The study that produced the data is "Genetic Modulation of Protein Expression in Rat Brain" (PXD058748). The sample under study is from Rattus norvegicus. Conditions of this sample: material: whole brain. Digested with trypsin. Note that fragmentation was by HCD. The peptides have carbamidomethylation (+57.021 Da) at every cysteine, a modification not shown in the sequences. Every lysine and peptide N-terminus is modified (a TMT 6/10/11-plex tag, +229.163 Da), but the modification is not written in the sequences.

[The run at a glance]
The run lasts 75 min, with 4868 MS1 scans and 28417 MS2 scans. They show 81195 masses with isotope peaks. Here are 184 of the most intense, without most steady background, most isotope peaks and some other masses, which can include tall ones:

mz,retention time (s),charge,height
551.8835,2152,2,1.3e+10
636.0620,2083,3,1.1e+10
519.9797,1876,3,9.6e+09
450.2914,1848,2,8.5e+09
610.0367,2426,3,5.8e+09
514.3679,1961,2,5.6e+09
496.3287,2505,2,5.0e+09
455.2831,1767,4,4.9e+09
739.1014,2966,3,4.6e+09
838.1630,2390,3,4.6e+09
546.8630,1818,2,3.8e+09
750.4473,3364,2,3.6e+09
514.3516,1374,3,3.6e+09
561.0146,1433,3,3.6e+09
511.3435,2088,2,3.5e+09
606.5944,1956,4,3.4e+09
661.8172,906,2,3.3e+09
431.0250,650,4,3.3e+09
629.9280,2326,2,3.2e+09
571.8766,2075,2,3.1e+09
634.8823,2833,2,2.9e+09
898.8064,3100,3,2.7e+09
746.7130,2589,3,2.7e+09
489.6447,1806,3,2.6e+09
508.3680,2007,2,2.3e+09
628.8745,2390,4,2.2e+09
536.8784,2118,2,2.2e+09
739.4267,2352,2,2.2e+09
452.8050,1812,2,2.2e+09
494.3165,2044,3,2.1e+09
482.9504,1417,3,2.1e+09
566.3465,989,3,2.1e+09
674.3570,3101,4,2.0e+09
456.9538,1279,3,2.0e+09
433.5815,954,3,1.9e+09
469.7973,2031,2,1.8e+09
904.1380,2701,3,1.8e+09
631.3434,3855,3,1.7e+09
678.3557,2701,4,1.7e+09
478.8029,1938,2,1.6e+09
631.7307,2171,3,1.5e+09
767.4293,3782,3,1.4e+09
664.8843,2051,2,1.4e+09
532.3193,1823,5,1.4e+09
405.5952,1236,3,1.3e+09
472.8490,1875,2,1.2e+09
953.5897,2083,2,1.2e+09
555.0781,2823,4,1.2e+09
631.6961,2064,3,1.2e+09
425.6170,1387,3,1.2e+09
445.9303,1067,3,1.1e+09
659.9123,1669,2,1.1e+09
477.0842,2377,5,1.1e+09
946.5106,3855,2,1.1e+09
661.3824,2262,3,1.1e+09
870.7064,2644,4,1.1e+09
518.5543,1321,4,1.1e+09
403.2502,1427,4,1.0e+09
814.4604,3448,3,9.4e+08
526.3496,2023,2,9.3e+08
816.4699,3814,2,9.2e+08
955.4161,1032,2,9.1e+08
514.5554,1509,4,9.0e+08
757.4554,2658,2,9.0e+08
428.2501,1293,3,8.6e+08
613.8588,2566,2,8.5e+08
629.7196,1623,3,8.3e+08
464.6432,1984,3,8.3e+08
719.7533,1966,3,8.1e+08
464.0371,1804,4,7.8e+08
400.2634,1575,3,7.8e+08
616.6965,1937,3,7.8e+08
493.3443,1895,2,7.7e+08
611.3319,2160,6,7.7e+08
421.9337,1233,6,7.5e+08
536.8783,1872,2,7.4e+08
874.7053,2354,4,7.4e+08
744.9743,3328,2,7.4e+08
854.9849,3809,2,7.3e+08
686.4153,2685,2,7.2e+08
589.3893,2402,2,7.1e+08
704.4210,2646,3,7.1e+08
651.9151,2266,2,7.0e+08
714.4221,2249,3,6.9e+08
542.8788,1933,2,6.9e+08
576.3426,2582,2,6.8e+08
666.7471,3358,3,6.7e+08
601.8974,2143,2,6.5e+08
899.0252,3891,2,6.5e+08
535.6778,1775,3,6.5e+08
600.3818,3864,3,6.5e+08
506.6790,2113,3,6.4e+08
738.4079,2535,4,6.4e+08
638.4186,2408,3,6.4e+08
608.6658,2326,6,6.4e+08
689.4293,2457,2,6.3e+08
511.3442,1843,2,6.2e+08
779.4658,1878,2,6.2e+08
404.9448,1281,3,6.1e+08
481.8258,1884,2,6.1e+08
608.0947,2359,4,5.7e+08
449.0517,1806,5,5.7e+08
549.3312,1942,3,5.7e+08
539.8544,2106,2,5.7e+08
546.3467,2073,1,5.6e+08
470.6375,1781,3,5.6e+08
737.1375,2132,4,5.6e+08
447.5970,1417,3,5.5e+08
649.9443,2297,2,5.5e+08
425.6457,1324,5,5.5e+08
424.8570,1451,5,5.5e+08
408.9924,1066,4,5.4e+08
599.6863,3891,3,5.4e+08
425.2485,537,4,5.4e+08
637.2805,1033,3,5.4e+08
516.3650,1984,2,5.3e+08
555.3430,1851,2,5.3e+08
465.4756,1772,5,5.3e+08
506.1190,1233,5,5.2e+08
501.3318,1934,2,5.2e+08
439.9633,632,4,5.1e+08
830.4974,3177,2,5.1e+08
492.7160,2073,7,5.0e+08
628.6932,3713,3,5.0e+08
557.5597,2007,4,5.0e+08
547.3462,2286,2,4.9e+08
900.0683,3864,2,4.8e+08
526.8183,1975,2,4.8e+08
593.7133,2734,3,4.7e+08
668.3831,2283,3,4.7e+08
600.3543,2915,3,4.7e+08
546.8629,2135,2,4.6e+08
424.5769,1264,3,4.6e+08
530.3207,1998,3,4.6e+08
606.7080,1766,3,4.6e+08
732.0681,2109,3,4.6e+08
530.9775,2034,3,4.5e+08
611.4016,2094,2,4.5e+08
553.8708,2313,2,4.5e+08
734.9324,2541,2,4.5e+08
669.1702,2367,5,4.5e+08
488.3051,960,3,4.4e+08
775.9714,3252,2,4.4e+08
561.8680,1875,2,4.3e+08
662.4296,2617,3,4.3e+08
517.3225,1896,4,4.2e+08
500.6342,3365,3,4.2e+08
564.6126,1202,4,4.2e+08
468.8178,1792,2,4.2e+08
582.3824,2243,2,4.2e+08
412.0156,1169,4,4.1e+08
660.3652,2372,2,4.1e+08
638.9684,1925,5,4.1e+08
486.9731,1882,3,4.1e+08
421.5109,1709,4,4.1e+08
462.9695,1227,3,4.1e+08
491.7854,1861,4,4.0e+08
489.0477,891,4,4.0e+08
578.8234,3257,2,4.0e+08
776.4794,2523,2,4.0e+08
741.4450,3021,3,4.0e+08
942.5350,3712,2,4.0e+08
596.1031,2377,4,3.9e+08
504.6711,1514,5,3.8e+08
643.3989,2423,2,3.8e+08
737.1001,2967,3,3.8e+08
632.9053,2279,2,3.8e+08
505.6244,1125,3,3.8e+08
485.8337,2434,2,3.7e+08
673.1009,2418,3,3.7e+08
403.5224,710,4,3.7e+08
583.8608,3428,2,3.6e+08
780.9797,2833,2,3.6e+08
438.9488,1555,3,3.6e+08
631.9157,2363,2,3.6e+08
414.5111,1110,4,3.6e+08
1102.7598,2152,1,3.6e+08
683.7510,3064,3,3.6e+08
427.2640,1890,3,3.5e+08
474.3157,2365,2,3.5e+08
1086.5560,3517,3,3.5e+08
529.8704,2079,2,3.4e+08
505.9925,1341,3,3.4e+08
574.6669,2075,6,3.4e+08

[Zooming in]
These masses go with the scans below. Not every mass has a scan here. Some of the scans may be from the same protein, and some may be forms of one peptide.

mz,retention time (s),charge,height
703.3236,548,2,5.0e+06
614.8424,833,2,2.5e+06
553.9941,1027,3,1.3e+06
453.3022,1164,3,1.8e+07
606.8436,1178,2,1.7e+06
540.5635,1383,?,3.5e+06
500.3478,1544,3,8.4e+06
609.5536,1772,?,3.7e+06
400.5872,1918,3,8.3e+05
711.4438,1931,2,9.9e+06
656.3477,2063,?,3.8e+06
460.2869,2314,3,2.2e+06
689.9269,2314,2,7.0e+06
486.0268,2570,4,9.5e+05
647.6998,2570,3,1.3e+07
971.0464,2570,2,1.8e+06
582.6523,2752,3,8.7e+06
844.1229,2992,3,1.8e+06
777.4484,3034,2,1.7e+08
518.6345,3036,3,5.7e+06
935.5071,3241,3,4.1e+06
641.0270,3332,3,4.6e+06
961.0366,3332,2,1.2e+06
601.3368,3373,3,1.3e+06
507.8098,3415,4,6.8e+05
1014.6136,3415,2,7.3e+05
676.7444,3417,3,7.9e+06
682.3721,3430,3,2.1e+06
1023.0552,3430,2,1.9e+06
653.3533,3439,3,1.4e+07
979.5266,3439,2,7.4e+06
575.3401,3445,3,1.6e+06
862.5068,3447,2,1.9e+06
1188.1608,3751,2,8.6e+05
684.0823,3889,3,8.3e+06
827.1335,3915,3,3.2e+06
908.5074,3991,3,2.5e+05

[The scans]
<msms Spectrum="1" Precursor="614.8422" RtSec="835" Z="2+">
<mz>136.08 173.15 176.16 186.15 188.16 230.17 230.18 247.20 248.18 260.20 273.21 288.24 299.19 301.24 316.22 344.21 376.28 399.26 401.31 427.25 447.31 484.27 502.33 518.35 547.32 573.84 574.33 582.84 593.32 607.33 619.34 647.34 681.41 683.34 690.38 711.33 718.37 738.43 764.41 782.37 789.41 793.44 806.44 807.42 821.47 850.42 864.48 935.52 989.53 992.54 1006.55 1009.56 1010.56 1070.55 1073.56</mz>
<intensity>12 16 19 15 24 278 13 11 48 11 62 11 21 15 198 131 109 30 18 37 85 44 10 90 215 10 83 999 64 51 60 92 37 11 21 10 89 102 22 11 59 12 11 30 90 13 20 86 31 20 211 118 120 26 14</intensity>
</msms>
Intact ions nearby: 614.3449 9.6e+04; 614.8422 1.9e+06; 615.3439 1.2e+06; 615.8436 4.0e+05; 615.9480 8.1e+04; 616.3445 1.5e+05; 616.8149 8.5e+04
Rank 1: NM(ox)GYAAK (almost certain, 99%)
Explained peaks: y1 (376.28) | y2 (447.31) | y3 (518.35) | y4 (681.41) | y5 (738.43) | b1 (344.21) | b4 (711.33) | b5 (782.37) | y6-64 (821.47) | b2-64 (427.25) | b3-64 (484.27) | b4-64 (647.34) | b5-64 (718.37) | b6-64 (789.41) | a1 (316.22) | a4 (683.34) | precursor-64^2 (582.84) | immonium Y (136.08) | whole tag (230.17)

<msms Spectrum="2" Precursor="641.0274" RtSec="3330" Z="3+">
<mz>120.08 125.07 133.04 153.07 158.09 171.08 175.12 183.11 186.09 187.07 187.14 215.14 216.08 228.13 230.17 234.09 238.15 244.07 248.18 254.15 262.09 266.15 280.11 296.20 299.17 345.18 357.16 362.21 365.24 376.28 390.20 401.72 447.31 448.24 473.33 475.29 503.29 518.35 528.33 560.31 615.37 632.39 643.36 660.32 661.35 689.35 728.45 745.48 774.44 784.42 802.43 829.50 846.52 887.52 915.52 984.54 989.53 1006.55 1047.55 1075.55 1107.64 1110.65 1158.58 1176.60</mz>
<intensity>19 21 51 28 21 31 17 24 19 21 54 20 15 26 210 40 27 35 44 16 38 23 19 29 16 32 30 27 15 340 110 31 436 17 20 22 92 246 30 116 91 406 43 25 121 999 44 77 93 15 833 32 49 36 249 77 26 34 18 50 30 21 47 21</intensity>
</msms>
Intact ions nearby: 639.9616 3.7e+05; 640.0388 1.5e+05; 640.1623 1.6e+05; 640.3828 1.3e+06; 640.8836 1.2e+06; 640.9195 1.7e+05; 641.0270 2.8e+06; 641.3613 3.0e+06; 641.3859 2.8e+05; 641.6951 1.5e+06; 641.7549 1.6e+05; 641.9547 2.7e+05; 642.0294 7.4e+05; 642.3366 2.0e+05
Rank 1: CLGELICTLNAAK (almost certain, 99%)
Explained peaks: y1 (376.28) | y2 (447.31) | y3 (518.35) | y4 (632.39) | y5 (745.48) | y6 (846.52) | y7 (1006.55) | b1 (390.20) | b2 (503.29) | b3 (560.31) | b4 (689.35) | b5 (802.43) | b6 (915.52) | b7 (1075.55) | b8 (1176.60) | y4-17 (615.37) | y5-17 (728.45) | y6-17 (829.50) | y7-17 (989.53) | b5-18 (784.42) | b8-18 (1158.58) | a1 (362.21) | a2 (475.29) | a4 (661.35) | a5 (774.44) | a6 (887.52) | a7 (1047.55) | int NA-28 (158.09) | int NA (186.09) | int GE (187.07) | int TL-28 (187.14) | int TL (215.14) | int LN (228.13) | int CT-28 (234.09) | int CT-18 (244.07) | int CT (262.09) | int LNA (299.17) | immonium C(cam) (133.04) | whole tag (230.17)

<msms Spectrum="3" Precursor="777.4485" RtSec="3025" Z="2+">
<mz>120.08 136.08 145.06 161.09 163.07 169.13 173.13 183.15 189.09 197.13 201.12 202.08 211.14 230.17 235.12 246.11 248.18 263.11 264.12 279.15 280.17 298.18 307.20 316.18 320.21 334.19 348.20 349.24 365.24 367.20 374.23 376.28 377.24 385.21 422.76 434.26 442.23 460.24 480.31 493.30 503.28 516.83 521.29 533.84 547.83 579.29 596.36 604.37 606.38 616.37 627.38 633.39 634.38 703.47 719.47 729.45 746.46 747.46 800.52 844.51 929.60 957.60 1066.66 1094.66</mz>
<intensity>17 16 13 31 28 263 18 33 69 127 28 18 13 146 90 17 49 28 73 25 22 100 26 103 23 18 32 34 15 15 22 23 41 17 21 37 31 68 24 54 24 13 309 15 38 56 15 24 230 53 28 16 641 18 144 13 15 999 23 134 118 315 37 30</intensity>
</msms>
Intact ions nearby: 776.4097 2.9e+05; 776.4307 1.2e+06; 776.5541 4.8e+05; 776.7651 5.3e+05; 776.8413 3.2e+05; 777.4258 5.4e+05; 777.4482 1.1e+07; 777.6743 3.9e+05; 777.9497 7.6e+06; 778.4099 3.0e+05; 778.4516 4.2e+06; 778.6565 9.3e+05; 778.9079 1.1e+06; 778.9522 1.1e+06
Rank 1: FGSLLPIHPVTSG (almost certain, 99%)
Explained peaks: y2 (163.07) | y3 (264.12) | y5 (460.24) | b1 (377.24) | b2 (434.26) | b3 (521.29) | b4 (634.38) | b5 (747.46) | b6 (844.51) | b7 (957.60) | b8 (1094.66) | b8^2 (547.83) | b9^2 (596.36) | y2-18 (145.06) | y3-18 (246.11) | y5-18 (442.23) | y6-18 (579.29) | b3-18 (503.28) | b4-18 (616.37) | b5-18 (729.45) | a1 (349.24) | a3 (493.30) | a4 (606.38) | a5 (719.47) | a7 (929.60) | a8 (1066.66) | int TS-28 (161.09) | int PV-28 (169.13) | int SL-28 (173.13) | int LP-28 (183.15) | int TS (189.09) | int PV (197.13) | int SL (201.12) | int LP (211.14) | int HP (235.12) | int PVT-18 (280.17) | int PVT (298.18) | int HPV (334.19) | int PIH (348.20) | int PVTS (385.21) | immonium F (120.08) | whole tag (230.17)

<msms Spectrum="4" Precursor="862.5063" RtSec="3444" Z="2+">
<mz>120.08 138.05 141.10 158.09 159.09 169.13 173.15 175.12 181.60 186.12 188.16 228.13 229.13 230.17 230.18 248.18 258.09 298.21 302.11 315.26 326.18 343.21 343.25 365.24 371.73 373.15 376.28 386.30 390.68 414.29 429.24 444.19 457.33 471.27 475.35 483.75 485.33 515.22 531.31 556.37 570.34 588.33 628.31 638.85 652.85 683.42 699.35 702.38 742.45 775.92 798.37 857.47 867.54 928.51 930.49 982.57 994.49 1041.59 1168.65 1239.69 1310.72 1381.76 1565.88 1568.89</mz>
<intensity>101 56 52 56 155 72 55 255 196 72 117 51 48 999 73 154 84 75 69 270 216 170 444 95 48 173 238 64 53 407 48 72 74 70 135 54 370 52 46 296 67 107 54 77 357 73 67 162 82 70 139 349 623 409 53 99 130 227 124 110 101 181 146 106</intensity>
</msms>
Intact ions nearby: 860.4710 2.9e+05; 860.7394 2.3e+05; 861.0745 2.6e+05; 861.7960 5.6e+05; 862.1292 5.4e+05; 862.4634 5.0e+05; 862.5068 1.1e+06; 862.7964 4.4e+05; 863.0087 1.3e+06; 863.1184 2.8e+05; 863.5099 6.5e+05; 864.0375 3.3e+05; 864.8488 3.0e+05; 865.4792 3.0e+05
Rank 1: LAAAWDALIVQPAR (almost certain, 99%)
Explained peaks: y1 (175.12) | y3 (343.21) | y4 (471.27) | y5 (570.34) | y6 (683.42) | y8 (867.54) | y9 (982.57) | y10 (1168.65) | y11 (1239.69) | y12 (1310.72) | y13 (1381.76) | b1 (343.25) | b2 (414.29) | b3 (485.33) | b4 (556.37) | b5 (742.45) | b6 (857.47) | b7 (928.51) | b8 (1041.59) | y1-17 (158.09) | y2-17 (229.13) | y3-17 (326.18) | a1 (315.26) | a2 (386.30) | a3 (457.33) | int VQ (228.13) | int ALI (298.21) | int WD (302.11) | int AWD (373.15) | int AAWD (444.19) | immonium W (159.09) | whole tag (230.17)

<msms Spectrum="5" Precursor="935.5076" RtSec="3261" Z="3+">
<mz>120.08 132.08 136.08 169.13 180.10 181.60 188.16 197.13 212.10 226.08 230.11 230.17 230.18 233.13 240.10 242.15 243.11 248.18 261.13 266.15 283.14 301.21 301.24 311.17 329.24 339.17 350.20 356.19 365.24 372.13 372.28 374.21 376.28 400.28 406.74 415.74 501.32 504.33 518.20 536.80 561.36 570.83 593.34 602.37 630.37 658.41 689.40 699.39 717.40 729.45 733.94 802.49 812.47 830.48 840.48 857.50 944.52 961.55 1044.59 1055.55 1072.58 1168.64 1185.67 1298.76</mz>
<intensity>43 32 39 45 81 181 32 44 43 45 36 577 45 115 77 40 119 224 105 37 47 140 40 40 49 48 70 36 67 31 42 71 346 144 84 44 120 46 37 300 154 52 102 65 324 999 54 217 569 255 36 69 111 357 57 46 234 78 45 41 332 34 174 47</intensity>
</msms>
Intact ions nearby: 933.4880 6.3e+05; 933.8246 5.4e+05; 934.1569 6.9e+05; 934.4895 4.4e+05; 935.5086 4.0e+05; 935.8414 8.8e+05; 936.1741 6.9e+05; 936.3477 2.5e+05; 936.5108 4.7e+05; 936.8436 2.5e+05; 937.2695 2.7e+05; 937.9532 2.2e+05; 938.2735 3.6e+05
Rank 1: AVTESINQLIM(ox)LCTQQAPGQK (almost certain, 99%)
Explained peaks: y1 (376.28) | y2 (504.33) | y3 (561.36) | y4 (658.41) | y5 (729.45) | y6 (857.50) | b1 (301.21) | b2 (400.28) | b3 (501.32) | b4 (630.37) | b5 (717.40) | b6 (830.48) | b7 (944.52) | b8 (1072.58) | b9 (1185.67) | b10 (1298.76) | y6-17 (840.48) | b5-18 (699.39) | b6-18 (812.47) | b8-17 (1055.55) | b9-17 (1168.64) | a2 (372.28) | a4 (602.37) | a5 (689.40) | a6 (802.49) | a8 (1044.59) | int TQ-18 (212.10) | int TQ (230.11) | int IM(ox)-28 (233.13) | int QL (242.15) | int NQ (243.11) | int IM(ox) (261.13) | int PGQ (283.14) | int INQ (356.19) | int LIM(ox) (374.21) | int CTQQ (518.20) | whole tag (230.17)

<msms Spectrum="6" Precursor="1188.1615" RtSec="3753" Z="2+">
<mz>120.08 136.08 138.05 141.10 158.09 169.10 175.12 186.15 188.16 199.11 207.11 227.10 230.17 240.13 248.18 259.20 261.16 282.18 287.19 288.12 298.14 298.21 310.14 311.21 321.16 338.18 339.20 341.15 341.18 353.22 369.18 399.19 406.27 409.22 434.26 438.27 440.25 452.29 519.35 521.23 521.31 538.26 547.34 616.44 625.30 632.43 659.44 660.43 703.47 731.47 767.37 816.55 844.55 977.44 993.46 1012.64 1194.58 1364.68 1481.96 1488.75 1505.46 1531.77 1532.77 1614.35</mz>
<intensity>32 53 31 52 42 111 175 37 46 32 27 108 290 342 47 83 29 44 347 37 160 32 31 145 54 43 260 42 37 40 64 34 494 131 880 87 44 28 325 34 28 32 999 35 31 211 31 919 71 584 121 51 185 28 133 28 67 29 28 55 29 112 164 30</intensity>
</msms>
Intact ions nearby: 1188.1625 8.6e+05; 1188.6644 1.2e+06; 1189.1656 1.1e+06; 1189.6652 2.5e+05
Rank 1: GFLLALPAAVVTPEAASEAYR (almost certain, 99%)
Explained peaks: y1 (175.12) | y2 (338.18) | y3 (409.22) | y4 (538.26) | y5 (625.30) | y7 (767.37) | y9 (993.46) | y15 (1531.77) | b1 (287.19) | b2 (434.26) | b3 (547.34) | b4 (660.43) | b5 (731.47) | b6 (844.55) | b8 (1012.64) | y1-17 (158.09) | y2-17 (321.16) | y4-17 (521.23) | a1 (259.20) | a2 (406.27) | a3 (519.35) | a4 (632.43) | a5 (703.47) | a6 (816.55) | int PA-28 (141.10) | int PA (169.10) | int TP (199.11) | int PE (227.10) | int PAA (240.13) | int FL (261.16) | int ALP (282.18) | int ASE (288.12) | int PEA (298.14) | int LLA (298.21) | int PAAV (339.20) | int ALPA (353.22) | int PEAA (369.18) | int TPEA (399.19) | int PAAVV (438.27) | immonium F (120.08) | immonium Y (136.08) | whole tag (230.17) | y15 M+1 (1532.77)

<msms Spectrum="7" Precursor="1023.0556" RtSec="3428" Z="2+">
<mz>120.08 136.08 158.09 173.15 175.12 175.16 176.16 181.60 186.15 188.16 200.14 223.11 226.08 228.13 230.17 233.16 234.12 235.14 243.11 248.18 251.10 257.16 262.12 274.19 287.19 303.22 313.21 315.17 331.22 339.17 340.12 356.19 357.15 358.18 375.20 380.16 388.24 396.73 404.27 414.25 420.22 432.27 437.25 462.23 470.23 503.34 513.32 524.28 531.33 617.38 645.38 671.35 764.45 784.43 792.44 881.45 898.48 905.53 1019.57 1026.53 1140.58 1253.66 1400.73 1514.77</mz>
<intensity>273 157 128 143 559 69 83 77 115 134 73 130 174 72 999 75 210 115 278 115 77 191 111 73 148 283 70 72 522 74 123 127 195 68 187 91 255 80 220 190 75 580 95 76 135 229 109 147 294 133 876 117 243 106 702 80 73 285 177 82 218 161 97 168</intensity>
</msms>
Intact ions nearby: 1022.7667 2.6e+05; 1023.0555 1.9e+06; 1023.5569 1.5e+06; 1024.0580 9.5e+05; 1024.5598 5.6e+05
Rank 1: TTVNFINQNLFSYVR (almost certain, 99%)
Explained peaks: y1 (175.12) | y2 (274.19) | y3 (437.25) | y4 (524.28) | y5 (671.35) | y6 (784.43) | y7 (898.48) | y8 (1026.53) | y9 (1140.58) | y10 (1253.66) | y11 (1400.73) | y12 (1514.77) | b1 (331.22) | b2 (432.27) | b3 (531.33) | b4 (645.38) | b5 (792.44) | b6 (905.53) | b7 (1019.57) | y1-17 (158.09) | y2-17 (257.16) | y3-17 (420.22) | y7-17 (881.45) | b2-18 (414.25) | b3-18 (513.32) | a1 (303.22) | a2 (404.27) | a3 (503.34) | a4 (617.38) | a5 (764.45) | int IN-28 (200.14) | int SY-28 (223.11) | int IN (228.13) | int NF-28 (234.12) | int NQ (243.11) | int SY (251.10) | int NF (262.12) | int TVN (315.17) | int INQ (356.19) | int NQN (357.15) | int NFI (375.20) | int TVNF (462.23) | int INQN (470.23) | immonium F (120.08) | immonium Y (136.08) | whole tag (230.17)

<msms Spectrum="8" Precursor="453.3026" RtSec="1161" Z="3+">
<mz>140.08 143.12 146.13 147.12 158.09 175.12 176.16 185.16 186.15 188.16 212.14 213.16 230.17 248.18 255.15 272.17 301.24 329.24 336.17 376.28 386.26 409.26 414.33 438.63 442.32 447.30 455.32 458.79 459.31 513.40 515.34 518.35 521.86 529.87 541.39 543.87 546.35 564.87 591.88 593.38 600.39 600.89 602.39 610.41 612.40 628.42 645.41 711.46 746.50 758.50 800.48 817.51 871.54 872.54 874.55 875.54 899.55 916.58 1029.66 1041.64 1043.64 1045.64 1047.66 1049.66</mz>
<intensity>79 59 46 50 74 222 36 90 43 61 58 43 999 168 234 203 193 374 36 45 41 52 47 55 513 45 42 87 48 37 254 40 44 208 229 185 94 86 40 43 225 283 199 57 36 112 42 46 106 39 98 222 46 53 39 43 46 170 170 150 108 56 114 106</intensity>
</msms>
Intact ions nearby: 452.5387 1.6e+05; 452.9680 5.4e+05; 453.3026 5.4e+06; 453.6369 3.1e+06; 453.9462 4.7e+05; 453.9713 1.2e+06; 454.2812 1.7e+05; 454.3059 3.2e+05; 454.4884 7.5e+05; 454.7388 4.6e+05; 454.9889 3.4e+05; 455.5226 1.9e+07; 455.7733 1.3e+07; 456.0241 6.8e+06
Rank 1: VLVSTKPR (almost certain, 99%)
Explained peaks: y1 (175.12) | y2 (272.17) | y5 (817.51) | y5^2 (409.26) | y6 (916.58) | y6^2 (458.79) | y7 (1029.66) | y7^2 (515.34) | b1 (329.24) | b2 (442.32) | b3 (541.39) | b4 (628.42) | b6^2 (543.87) | y1-17 (158.09) | y2-17 (255.15) | y3-17 (612.40) | y5-17 (800.48) | y6-17 (899.55) | b4-18 (610.41) | b5-18 (711.46) | a1 (301.24) | a2 (414.33) | a3 (513.40) | precursor-18^3 (447.30) | int LV-28 (185.16) | int LV (213.16) | int KP (455.32) | int TK (459.31) | int STK (546.35) | int VSTK (645.41) | whole tag (230.17)

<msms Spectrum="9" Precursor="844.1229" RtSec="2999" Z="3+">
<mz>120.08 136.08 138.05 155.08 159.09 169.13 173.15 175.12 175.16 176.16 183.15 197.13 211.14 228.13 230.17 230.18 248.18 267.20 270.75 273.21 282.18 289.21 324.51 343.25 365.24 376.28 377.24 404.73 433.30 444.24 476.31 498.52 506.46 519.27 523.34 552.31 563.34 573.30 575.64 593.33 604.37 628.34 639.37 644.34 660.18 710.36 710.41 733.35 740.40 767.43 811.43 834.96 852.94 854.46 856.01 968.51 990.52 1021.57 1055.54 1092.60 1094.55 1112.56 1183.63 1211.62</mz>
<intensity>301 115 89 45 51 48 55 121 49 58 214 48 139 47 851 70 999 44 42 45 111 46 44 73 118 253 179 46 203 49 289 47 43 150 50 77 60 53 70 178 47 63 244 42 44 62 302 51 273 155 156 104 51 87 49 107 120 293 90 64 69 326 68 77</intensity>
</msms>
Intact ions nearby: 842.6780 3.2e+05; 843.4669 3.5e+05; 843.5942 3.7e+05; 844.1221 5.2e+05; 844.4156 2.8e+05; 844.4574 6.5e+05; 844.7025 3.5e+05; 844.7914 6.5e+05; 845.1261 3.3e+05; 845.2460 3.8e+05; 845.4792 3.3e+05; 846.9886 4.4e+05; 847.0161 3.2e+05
Rank 1: FVYAGSNSGVVQAPLAFCGK (almost certain, 99%)
Explained peaks: y1 (376.28) | y2 (433.30) | y3 (593.33) | y4 (740.40) | y5 (811.43) | y7 (1021.57) | y8 (1092.60) | b1 (377.24) | b2 (476.31) | b3 (639.37) | b4 (710.41) | b5 (767.43) | b6 (854.46) | b7 (968.51) | b8 (1055.54) | b9 (1112.56) | b10 (1211.62) | b9-18 (1094.55) | a10 (1183.63) | int PL-28 (183.15) | int PL (211.14) | int VQ (228.13) | int APL (282.18) | immonium F (120.08) | immonium Y (136.08) | whole tag (230.17)

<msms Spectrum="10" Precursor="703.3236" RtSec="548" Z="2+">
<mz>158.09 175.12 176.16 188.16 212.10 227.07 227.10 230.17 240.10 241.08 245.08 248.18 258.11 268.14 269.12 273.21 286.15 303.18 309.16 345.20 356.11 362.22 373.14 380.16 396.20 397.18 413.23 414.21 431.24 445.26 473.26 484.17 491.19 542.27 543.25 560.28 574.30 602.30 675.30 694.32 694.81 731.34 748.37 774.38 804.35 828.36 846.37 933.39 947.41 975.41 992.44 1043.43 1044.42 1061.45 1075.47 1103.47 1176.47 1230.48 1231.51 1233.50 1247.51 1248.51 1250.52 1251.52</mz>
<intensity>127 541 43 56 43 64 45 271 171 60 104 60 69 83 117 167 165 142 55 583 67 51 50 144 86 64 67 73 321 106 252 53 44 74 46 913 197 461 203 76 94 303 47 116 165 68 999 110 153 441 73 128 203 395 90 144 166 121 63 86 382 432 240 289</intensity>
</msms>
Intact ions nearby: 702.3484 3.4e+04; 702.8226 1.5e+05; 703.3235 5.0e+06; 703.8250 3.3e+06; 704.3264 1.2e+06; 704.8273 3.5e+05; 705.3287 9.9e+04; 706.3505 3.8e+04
Rank 1: DQEEDEQQR (almost certain, 99%)
Explained peaks: y1 (175.12) | y2 (303.18) | y3 (431.24) | y4 (560.28) | y5 (675.30) | y6 (804.35) | y7 (933.39) | y8 (1061.45) | b1 (345.20) | b2 (473.26) | b3 (602.30) | b4 (731.34) | b5 (846.37) | b6 (975.41) | b7 (1103.47) | y1-17 (158.09) | y2-17 (286.15) | y3-18 (413.23) | y3-17 (414.21) | y4-18 (542.27) | y4-17 (543.25) | y8-18 (1043.43) | y8-17 (1044.42) | b5-18 (828.36) | a2 (445.26) | a3 (574.30) | a6 (947.41) | a7 (1075.47) | precursor-18^2 (694.32) | precursor-17^2 (694.81) | int ED-18 (227.07) | int QE-18 (240.10) | int ED (245.08) | int QE (258.11) | int DEQ (373.14) | whole tag (230.17)

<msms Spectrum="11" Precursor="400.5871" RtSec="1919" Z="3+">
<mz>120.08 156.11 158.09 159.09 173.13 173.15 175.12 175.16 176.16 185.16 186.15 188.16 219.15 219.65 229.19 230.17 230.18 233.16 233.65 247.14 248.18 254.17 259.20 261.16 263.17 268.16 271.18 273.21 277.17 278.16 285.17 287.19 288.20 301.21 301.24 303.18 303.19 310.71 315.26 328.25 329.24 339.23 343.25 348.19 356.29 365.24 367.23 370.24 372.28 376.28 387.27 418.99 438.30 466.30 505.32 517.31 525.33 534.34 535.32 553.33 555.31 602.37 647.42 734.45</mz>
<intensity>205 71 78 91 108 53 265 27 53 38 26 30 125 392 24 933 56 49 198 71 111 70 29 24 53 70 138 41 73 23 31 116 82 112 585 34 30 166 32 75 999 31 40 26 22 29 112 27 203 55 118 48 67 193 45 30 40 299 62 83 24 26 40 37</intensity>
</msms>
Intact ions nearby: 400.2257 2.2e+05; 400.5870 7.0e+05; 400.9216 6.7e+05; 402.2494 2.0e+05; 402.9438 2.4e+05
Rank 1: VHSIFVLR (almost certain, 99%)
Explained peaks: y1 (175.12) | y2 (288.20) | y3 (387.27) | y4 (534.34) | y5 (647.42) | y6 (734.45) | b1 (329.24) | b2 (466.30) | b2^2 (233.65) | b3 (553.33) | b3^2 (277.17) | y1-17 (158.09) | y2-17 (271.18) | y3-17 (370.24) | y4-17 (517.31) | b3-18 (535.32) | b3-18^2 (268.16) | a1 (301.24) | a2 (438.30) | a3 (525.33) | int FV-28 (219.15) | int IF-28 (233.16) | int FV (247.14) | int IF (261.16) | int SIF (348.19) | immonium F (120.08) | whole tag (230.17)

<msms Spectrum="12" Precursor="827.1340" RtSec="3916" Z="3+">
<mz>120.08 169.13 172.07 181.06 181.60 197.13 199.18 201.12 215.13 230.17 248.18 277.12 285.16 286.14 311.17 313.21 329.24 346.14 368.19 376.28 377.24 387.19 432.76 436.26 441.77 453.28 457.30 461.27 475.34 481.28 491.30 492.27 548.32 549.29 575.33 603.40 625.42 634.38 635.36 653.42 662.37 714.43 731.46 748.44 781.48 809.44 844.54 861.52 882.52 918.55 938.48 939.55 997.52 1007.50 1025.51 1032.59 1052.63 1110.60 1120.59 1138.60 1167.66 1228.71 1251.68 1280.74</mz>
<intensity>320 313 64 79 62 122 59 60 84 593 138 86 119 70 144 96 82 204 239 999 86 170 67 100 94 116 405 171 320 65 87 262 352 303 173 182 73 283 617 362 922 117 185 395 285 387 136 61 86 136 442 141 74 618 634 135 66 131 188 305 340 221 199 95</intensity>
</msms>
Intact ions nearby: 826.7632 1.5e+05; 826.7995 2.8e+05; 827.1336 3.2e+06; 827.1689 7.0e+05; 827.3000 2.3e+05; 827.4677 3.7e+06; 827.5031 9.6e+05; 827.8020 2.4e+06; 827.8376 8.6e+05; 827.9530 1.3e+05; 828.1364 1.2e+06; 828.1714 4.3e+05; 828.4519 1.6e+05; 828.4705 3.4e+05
Rank 1: FDGIFESLLPVNGLLSGDK (almost certain, 99%)
Explained peaks: y1 (376.28) | y2 (491.30) | y3 (548.32) | y4 (635.36) | y5 (748.44) | y6 (861.52) | y7 (918.55) | y8 (1032.59) | y10 (1228.71) | b1 (377.24) | b2 (492.27) | b3 (549.29) | b4 (662.37) | b5 (809.44) | b6 (938.48) | b7 (1025.51) | b8 (1138.60) | b9 (1251.68) | b7-18 (1007.50) | b8-18 (1120.59) | a4 (634.38) | a7 (997.52) | a8 (1110.60) | int PV-28 (169.13) | int NG (172.07) | int PV (197.13) | int SL (201.12) | int FE (277.12) | int NGL (285.16) | int DGI (286.14) | int PVN (311.17) | int PVNG (368.19) | int PVNGL (481.28) | immonium F (120.08) | whole tag (230.17)

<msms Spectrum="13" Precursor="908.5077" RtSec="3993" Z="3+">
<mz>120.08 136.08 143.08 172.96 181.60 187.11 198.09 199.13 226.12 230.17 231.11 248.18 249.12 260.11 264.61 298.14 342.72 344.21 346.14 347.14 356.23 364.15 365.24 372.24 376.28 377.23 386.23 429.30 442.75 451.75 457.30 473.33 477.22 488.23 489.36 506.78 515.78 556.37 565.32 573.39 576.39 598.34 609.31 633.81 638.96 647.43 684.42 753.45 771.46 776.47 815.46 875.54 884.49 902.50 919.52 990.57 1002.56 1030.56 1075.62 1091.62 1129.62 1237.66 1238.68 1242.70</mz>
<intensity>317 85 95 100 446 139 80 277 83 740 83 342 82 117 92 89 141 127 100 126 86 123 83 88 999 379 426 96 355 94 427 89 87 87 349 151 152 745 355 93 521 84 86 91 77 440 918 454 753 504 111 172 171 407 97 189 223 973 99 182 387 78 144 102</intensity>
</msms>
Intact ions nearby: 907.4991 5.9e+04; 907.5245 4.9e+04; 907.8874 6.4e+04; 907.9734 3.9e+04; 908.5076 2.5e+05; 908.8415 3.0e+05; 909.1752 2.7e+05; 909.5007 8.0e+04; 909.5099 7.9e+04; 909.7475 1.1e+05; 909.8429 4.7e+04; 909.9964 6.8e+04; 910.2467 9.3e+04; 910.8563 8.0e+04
Rank 1: NLVQSMQVLSGVFTDVEASLK (almost certain, 99%)
Explained peaks: y1 (376.28) | y2 (489.36) | y3 (576.39) | y4 (647.43) | y5 (776.47) | y6 (875.54) | y7 (990.57) | y8 (1091.62) | y9 (1238.68) | b1 (344.21) | b2 (457.30) | b3 (556.37) | b4 (684.42) | b5 (771.46) | b6 (902.50) | b7 (1030.56) | b8 (1129.62) | b9 (1242.70) | b5-18 (753.45) | b6-18 (884.49) | a2 (429.30) | a7 (1002.56) | int FT-18 (231.11) | int FT (249.12) | int MQ (260.11) | int FTD-18 (346.14) | int QSM (347.14) | int FTD (364.15) | immonium F (120.08) | whole tag (230.17)

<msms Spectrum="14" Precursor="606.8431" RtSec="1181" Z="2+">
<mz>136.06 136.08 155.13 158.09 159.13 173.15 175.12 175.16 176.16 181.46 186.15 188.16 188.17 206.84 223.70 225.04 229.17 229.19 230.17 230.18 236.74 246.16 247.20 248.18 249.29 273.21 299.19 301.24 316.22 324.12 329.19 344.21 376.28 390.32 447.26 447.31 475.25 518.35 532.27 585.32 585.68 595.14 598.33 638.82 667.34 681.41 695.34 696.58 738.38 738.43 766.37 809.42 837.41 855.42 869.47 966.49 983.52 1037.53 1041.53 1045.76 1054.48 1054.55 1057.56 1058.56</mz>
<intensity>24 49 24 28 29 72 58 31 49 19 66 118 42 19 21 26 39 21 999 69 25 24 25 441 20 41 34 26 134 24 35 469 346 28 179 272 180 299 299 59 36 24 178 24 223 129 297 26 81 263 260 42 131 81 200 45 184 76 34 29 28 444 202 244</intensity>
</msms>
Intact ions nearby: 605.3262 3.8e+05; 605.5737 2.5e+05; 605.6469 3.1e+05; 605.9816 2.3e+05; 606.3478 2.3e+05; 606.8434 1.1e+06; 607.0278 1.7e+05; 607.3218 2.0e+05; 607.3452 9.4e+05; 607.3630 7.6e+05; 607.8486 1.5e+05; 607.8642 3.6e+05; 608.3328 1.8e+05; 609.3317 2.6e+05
Relative to scan 1, this peptide measures about 16.00 Da lighter. Recurring here: that scan's b1, y1, y2, y3, y4 and y5. Moved by the same mass: scan 1's b4 to 695.34, b5 to 766.37.
Rank 1: NMGYAAK (almost certain, 99%)
Explained peaks: y1 (376.28) | y2 (447.31) | y3 (518.35) | y4 (681.41) | y5 (738.43) | y6 (869.47) | b1 (344.21) | b2 (475.25) | b3 (532.27) | b4 (695.34) | b5 (766.37) | b6 (837.41) | a1 (316.22) | a2 (447.26) | a4 (667.34) | a5 (738.38) | a6 (809.42) | precursor-17^2 (598.33) | immonium Y (136.08) | whole tag (230.17)

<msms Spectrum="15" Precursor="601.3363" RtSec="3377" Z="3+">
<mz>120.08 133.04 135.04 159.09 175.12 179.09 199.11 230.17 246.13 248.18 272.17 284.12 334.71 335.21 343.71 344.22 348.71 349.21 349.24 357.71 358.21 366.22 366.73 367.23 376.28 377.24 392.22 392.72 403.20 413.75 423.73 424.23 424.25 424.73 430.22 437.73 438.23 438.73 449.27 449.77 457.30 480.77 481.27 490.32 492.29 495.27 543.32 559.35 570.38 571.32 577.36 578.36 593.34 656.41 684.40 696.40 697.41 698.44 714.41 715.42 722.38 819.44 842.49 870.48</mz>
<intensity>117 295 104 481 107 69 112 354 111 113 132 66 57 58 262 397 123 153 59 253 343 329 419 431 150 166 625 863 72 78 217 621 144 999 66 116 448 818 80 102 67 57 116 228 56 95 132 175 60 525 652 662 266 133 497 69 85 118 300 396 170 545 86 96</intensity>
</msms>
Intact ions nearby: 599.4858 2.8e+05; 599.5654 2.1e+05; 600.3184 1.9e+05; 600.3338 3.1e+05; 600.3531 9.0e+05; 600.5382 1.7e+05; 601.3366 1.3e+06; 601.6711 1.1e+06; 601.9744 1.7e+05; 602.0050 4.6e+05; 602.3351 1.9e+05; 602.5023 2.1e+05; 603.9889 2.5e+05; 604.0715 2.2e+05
Rank 1: HGFLWLPEGFTLR (almost certain, 99%)
Explained peaks: y1 (175.12) | y5 (593.34) | y6 (722.38) | y7 (819.44) | b1 (367.23) | b2 (424.25) | b3 (571.32) | b4 (684.40) | b5 (870.48) | b6^2 (492.29) | a3 (543.32) | a4 (656.41) | a5 (842.49) | int PEG (284.12) | immonium F (120.08) | immonium W (159.09) | whole tag (230.17)

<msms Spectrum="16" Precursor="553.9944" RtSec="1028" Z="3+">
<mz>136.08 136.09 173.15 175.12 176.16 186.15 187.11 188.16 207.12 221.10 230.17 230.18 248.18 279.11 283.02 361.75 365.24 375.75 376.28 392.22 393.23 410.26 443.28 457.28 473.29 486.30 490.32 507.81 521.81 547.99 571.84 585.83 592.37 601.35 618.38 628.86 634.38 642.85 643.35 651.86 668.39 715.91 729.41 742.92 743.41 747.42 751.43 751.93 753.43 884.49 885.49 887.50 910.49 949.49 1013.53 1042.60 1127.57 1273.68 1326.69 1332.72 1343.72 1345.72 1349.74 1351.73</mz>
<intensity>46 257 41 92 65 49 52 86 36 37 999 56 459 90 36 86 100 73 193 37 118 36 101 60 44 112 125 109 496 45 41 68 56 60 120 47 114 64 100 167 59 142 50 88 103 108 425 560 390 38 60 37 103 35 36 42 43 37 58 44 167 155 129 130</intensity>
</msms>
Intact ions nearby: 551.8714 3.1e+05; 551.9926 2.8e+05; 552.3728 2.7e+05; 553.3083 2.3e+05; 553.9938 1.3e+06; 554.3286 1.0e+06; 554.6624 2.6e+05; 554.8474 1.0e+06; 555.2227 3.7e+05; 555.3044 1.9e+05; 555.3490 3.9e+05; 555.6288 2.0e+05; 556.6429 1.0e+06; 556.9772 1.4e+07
Rank 1: YKYEQNK (almost certain, 99%)
Explained peaks: y1 (376.28) | y2 (490.32) | y3 (618.38) | y4 (747.42) | y5 (910.49) | y6^2 (634.38) | b1 (393.23) | b2^2 (375.75) | b3^2 (457.28) | b4 (1042.60) | b5^2 (585.83) | b6^2 (642.85) | y2-17 (473.29) | y3-17 (601.35) | y4-18 (729.41) | a1 (365.24) | precursor-18^3 (547.99) | immonium Y (136.08) | whole tag (230.17) | b6^2 M+1 (643.35)

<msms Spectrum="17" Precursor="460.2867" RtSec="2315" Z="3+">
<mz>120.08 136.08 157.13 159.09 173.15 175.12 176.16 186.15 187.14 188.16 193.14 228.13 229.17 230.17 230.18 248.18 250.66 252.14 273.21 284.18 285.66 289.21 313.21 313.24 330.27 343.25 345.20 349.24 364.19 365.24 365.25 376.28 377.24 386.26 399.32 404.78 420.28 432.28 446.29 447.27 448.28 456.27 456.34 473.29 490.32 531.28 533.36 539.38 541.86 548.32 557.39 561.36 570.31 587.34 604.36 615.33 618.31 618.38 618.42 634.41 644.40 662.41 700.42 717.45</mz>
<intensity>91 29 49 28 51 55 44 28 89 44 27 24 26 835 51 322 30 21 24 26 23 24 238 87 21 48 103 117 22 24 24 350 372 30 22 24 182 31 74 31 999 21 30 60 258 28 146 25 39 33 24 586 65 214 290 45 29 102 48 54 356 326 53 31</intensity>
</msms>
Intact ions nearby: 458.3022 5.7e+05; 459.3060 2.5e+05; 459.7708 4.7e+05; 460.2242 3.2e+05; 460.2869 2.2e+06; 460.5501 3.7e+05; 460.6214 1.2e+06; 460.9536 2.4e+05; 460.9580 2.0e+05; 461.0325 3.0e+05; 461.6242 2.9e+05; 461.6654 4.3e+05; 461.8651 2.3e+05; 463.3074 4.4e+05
Rank 1: FAITLNNK (almost certain, 99%)
Explained peaks: y1 (376.28) | y2 (490.32) | y3 (604.36) | y4 (717.45) | b1 (377.24) | b2 (448.28) | b3 (561.36) | b4 (662.41) | y2-17 (473.29) | y3-17 (587.34) | y4-17 (700.42) | b4-18 (644.40) | a1 (349.24) | a2 (420.28) | a3 (533.36) | a4 (634.41) | int LN (228.13) | immonium F (120.08) | whole tag (230.17)

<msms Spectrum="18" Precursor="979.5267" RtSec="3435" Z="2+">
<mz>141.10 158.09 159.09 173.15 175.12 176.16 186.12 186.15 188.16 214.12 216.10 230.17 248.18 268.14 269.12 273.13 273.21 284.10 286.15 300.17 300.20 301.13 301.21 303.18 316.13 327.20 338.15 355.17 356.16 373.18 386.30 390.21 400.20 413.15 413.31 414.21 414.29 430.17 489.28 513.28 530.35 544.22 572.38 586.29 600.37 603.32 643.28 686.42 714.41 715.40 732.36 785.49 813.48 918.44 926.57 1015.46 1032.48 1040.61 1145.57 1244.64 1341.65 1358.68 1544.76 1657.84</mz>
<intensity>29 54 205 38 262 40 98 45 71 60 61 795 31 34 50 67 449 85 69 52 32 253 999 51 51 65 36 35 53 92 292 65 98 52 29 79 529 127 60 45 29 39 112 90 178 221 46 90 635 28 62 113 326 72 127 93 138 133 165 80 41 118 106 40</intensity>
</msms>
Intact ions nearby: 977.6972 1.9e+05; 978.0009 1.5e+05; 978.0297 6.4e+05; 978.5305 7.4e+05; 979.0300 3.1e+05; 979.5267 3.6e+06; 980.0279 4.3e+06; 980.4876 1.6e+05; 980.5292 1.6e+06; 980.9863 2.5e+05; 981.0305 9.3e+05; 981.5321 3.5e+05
Rank 1: AIWNVINWENVSQR (almost certain, 99%)
Explained peaks: y1 (175.12) | y2 (303.18) | y3 (390.21) | y4 (489.28) | y5 (603.32) | y6 (732.36) | y7 (918.44) | y8 (1032.48) | y9 (1145.57) | y10 (1244.64) | y11 (1358.68) | y12 (1544.76) | y13 (1657.84) | b1 (301.21) | b2 (414.29) | b3 (600.37) | b4 (714.41) | b5 (813.48) | b6 (926.57) | b7 (1040.61) | y1-17 (158.09) | y2-17 (286.15) | y3-17 (373.18) | y5-17 (586.29) | y8-17 (1015.46) | y11-17 (1341.65) | a1 (273.21) | a2 (386.30) | a3 (572.38) | a4 (686.42) | a5 (785.49) | int NV-28 (186.12) | int NV (214.12) | int SQ (216.10) | int WN-28 (273.13) | int IW (300.17) | int WN (301.13) | int WE (316.13) | int NVI (327.20) | int WNV (400.20) | int IWN (414.21) | int NWE (430.17) | int IWNV (513.28) | int NWEN (544.22) | immonium W (159.09) | whole tag (230.17)

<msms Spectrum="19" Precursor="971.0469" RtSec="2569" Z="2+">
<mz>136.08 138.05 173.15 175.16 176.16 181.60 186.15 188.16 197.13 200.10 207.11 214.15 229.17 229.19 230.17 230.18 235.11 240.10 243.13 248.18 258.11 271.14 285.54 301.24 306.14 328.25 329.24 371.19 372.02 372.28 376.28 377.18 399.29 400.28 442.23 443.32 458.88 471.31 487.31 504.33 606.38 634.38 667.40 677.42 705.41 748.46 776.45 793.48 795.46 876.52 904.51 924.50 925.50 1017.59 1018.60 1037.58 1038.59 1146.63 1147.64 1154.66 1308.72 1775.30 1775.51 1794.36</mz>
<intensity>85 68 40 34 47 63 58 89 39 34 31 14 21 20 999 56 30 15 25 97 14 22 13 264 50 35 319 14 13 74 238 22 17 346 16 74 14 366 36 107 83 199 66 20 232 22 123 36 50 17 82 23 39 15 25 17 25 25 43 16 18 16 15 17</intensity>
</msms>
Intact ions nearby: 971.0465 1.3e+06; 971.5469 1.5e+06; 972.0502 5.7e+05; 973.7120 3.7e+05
Rank 1: VAAYAAQLEQYQK (almost certain, 99%)
Explained peaks: y1 (376.28) | y2 (504.33) | y3 (667.40) | y4 (795.46) | y5 (924.50) | y6 (1037.58) | b1 (329.24) | b2 (400.28) | b3 (471.31) | b4 (634.38) | b5 (705.41) | b6 (776.45) | b7 (904.51) | b8 (1017.59) | b9 (1146.63) | y2-17 (487.31) | y7-18 (1147.64) | a1 (301.24) | a2 (372.28) | a3 (443.32) | a4 (606.38) | a5 (677.42) | a6 (748.46) | a7 (876.52) | int AQ (200.10) | int AY-28 (207.11) | int AY (235.11) | int EQ-18 (240.10) | int LE (243.13) | int EQ (258.11) | int AAQ (271.14) | int AAY (306.14) | int QLE (371.19) | int AAYA (377.18) | int AQLE (442.23) | immonium Y (136.08) | whole tag (230.17)

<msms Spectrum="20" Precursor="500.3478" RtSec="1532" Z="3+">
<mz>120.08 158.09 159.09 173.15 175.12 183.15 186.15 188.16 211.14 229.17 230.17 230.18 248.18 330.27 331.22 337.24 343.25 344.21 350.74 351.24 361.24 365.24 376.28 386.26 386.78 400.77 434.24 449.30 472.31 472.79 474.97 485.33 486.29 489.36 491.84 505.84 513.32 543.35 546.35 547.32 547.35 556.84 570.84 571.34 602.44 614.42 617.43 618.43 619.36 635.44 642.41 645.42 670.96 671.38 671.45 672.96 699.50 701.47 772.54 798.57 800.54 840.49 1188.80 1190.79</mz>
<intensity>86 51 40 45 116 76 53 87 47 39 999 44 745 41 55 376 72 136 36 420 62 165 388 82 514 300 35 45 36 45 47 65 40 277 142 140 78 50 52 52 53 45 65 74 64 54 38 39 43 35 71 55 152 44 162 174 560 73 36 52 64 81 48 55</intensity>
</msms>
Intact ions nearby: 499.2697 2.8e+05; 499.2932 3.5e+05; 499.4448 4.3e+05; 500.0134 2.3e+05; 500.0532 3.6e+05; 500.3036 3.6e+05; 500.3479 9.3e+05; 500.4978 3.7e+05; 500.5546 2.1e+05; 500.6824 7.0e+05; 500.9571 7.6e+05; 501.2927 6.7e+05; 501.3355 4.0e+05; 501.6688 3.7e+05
Rank 1: NKVPIIK (almost certain, 99%)
Explained peaks: y1 (376.28) | y2 (489.36) | y3 (602.44) | y4 (699.50) | y5 (798.57) | b1 (344.21) | b2 (701.47) | b2^2 (351.24) | b3 (800.54) | b3^2 (400.77) | b4^2 (449.30) | b5^2 (505.84) | a3 (772.54) | whole tag (230.17)

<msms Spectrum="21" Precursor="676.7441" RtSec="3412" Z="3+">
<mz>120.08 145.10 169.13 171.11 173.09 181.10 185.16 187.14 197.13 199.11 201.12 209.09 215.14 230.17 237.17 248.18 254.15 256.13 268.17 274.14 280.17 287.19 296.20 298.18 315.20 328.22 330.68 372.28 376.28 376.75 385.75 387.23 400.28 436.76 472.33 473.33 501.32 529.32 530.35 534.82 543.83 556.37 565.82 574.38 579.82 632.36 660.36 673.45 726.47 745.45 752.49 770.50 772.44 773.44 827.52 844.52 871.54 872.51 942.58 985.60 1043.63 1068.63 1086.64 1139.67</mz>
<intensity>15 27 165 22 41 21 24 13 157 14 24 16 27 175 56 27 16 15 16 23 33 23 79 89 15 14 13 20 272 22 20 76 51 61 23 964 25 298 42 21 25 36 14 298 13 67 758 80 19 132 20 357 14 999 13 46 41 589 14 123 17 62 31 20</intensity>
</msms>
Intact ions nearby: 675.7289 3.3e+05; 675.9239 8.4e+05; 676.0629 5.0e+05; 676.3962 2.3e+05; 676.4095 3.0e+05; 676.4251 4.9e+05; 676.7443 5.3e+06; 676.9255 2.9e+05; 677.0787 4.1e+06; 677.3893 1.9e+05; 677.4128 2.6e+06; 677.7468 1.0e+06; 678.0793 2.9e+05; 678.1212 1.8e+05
Rank 1: GLEMLVLTATPVTPK (almost certain, 99%)
Explained peaks: y1 (376.28) | y2 (473.33) | y2^2 (237.17) | y3 (574.38) | y4 (673.45) | y5 (770.50) | y5^2 (385.75) | y6 (871.54) | y7 (942.58) | y8 (1043.63) | b1 (287.19) | b2 (400.28) | b3 (529.32) | b4 (660.36) | b5 (773.44) | b6 (872.51) | b7 (985.60) | b8 (1086.64) | y3-18 (556.37) | y4-18^2 (328.22) | y5-18 (752.49) | y5-18^2 (376.75) | b8-18 (1068.63) | b9-18 (1139.67) | a2 (372.28) | a3 (501.32) | a4 (632.36) | a5 (745.45) | a6 (844.52) | int TA-28 (145.10) | int PV-28 (169.13) | int TP-28 (171.11) | int TA (173.09) | int TP-18 (181.10) | int LT-28 (187.14) | int PV (197.13) | int TP (199.11) | int VT (201.12) | int LT (215.14) | int TAT-18 (256.13) | int TAT (274.14) | int TPV-18 (280.17) | int TPV (298.18) | int LTAT (387.23) | whole tag (230.17)

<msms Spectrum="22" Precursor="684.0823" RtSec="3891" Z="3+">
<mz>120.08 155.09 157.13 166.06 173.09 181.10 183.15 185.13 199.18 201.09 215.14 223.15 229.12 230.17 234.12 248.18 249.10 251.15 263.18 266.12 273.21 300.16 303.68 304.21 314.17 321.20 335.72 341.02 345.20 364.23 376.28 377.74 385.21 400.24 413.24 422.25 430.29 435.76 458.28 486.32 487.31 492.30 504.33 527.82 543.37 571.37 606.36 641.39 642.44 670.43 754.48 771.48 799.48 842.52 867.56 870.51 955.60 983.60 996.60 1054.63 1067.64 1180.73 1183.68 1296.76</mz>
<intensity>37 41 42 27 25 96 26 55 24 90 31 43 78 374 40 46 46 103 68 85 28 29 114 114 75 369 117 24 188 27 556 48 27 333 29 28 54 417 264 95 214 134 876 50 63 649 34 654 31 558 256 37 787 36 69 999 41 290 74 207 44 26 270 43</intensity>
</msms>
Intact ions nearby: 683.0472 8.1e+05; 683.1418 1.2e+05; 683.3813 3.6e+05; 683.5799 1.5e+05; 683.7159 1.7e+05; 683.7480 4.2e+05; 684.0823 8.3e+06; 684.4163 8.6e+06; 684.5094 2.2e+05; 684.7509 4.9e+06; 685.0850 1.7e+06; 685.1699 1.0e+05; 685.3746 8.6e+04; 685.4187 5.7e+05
Rank 1: DLLVEALAEILHQK (almost certain, 99%)
Explained peaks: y1 (376.28) | y2 (504.33) | y3 (641.39) | y3^2 (321.20) | y4 (754.48) | y4^2 (377.74) | y5 (867.56) | y6 (996.60) | y7 (1067.64) | y8 (1180.73) | b1 (345.20) | b2 (458.28) | b3 (571.37) | b4 (670.43) | b5 (799.48) | b6 (870.51) | b7 (983.60) | b8 (1054.63) | b9 (1183.68) | b10 (1296.76) | y2-18 (486.32) | y2-17 (487.31) | a2 (430.29) | a3 (543.37) | a4 (642.44) | a5 (771.48) | a6 (842.52) | a7 (955.60) | int AL-28 (157.13) | int EA-28 (173.09) | int AL (185.13) | int EA (201.09) | int LH-28 (223.15) | int VE (229.12) | int LH (251.15) | int HQ (266.12) | int VEA (300.16) | int EAL (314.17) | int ILH (364.23) | int EALA (385.21) | int LVEA (413.24) | whole tag (230.17)

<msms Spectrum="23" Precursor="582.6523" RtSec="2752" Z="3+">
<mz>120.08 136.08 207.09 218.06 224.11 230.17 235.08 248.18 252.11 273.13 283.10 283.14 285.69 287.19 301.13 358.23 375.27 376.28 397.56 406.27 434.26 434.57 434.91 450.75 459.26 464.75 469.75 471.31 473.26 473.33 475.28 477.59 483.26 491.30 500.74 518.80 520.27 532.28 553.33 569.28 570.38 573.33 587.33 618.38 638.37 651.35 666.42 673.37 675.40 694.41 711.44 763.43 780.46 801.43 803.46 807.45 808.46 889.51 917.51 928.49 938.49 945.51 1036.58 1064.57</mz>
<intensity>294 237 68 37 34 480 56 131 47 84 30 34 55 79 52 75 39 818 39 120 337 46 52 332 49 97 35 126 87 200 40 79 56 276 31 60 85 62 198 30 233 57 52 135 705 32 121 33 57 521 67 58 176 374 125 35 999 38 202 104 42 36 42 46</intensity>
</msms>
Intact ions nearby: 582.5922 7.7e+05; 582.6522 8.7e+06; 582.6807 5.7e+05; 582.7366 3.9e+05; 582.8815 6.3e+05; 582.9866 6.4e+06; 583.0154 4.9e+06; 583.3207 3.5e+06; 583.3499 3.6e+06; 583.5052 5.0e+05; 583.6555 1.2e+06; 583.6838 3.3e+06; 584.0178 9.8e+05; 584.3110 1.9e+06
Rank 1: GFFLNHYFDK (almost certain, 99%)
Explained peaks: y1 (376.28) | y2 (491.30) | y3 (638.37) | y4 (801.43) | y5 (938.49) | y5^2 (469.75) | b1 (287.19) | b2 (434.26) | b4 (694.41) | b5 (808.46) | b6 (945.51) | b6^2 (473.26) | b6-17 (928.49) | b6-17^2 (464.75) | a2 (406.27) | a3 (553.33) | a4 (666.42) | a5 (780.46) | int NH-28 (224.11) | int NH (252.11) | int HY-28 (273.13) | int HY (301.13) | immonium F (120.08) | immonium Y (136.08) | whole tag (230.17)
Probable co-eluting peptide: QIFGQNFIPPK [z=3] - b2 (471.31) | y2 (473.33) | y3 (570.38) | b3 (618.38) | b4 (675.40) | b5 (803.46) | b6 (917.51) | b7 (1064.57)

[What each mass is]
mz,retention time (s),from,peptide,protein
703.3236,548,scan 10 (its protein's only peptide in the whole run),DQEEDEQQR,Rabep1 (rests on one peptide)
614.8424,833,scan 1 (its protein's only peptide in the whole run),NM(ox)GYAAK,Chmp4b (rests on one peptide)
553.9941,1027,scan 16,YKYEQNK,Gna11
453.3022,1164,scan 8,VLVSTKPR,Prex2
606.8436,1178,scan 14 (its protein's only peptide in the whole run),NMGYAAK,Chmp4b (rests on one peptide)
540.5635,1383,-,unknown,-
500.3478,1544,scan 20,NKVPIIK,Prex2
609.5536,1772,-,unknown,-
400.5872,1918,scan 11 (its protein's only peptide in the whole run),VHSIFVLR,Alg3 (rests on one peptide)
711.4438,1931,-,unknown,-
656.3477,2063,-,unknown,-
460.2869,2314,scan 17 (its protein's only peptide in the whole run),FAITLNNK,Fbxo7 (rests on one peptide)
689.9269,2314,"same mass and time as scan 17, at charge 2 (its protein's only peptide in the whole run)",FAITLNNK,Fbxo7 (rests on one peptide)
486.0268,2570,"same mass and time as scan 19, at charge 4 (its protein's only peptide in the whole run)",VAAYAAQLEQYQK,Napb (rests on one peptide)
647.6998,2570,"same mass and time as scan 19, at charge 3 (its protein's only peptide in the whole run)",VAAYAAQLEQYQK,Napb (rests on one peptide)
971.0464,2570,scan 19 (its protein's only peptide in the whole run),VAAYAAQLEQYQK,Napb (rests on one peptide)
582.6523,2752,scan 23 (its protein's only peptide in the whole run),GFFLNHYFDK,Ptgr3 (rests on one peptide)
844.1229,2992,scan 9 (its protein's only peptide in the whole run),FVYAGSNSGVVQAPLAFCGK,Sema4d (rests on one peptide)
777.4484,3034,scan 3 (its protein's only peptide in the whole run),FGSLLPIHPVTSG,Ptpa (rests on one peptide)
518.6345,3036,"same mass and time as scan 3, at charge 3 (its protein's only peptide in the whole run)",FGSLLPIHPVTSG,Ptpa (rests on one peptide)
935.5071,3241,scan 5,AVTESINQLIM(ox)LCTQQAPGQK,Tln2
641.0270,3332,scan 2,CLGELICTLNAAK,Tpi1
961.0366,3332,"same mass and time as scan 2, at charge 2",CLGELICTLNAAK,Tpi1
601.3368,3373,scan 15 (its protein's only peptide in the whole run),HGFLWLPEGFTLR,Notch2 (rests on one peptide)
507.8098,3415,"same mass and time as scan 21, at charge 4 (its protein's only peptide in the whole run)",GLEMLVLTATPVTPK,Fbxo41 (rests on one peptide)
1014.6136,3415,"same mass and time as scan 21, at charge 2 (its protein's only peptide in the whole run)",GLEMLVLTATPVTPK,Fbxo41 (rests on one peptide)
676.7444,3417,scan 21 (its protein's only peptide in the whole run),GLEMLVLTATPVTPK,Fbxo41 (rests on one peptide)
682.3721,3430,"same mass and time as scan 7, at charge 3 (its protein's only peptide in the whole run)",TTVNFINQNLFSYVR,Bid (rests on one peptide)
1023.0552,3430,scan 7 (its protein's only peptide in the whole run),TTVNFINQNLFSYVR,Bid (rests on one peptide)
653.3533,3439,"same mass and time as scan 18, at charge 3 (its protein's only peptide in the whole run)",AIWNVINWENVSQR,Sod2 (rests on one peptide)
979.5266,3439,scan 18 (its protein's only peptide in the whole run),AIWNVINWENVSQR,Sod2 (rests on one peptide)
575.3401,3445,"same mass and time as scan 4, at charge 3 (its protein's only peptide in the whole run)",LAAAWDALIVQPAR,Adpgk (rests on one peptide)
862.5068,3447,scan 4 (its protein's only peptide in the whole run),LAAAWDALIVQPAR,Adpgk (rests on one peptide)
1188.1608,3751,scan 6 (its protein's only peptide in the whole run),GFLLALPAAVVTPEAASEAYR,Pik3r2 (rests on one peptide)
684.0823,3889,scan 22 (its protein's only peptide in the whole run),DLLVEALAEILHQK,Dop1b (rests on one peptide)
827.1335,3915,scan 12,FDGIFESLLPVNGLLSGDK,Eps15l1
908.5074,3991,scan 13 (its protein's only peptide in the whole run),NLVQSMQVLSGVFTDVEASLK,Ptpn23 (rests on one peptide)

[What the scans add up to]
- Scans 8 and 20: 2 peptides of Phosphatidylinositol-3,4,5-trisphosphate-dependent Rac exchange factor 2 (Prex2, A0ABK0L6V7). These scans cover residues 603-609 and 660-667 of its 1598 residues.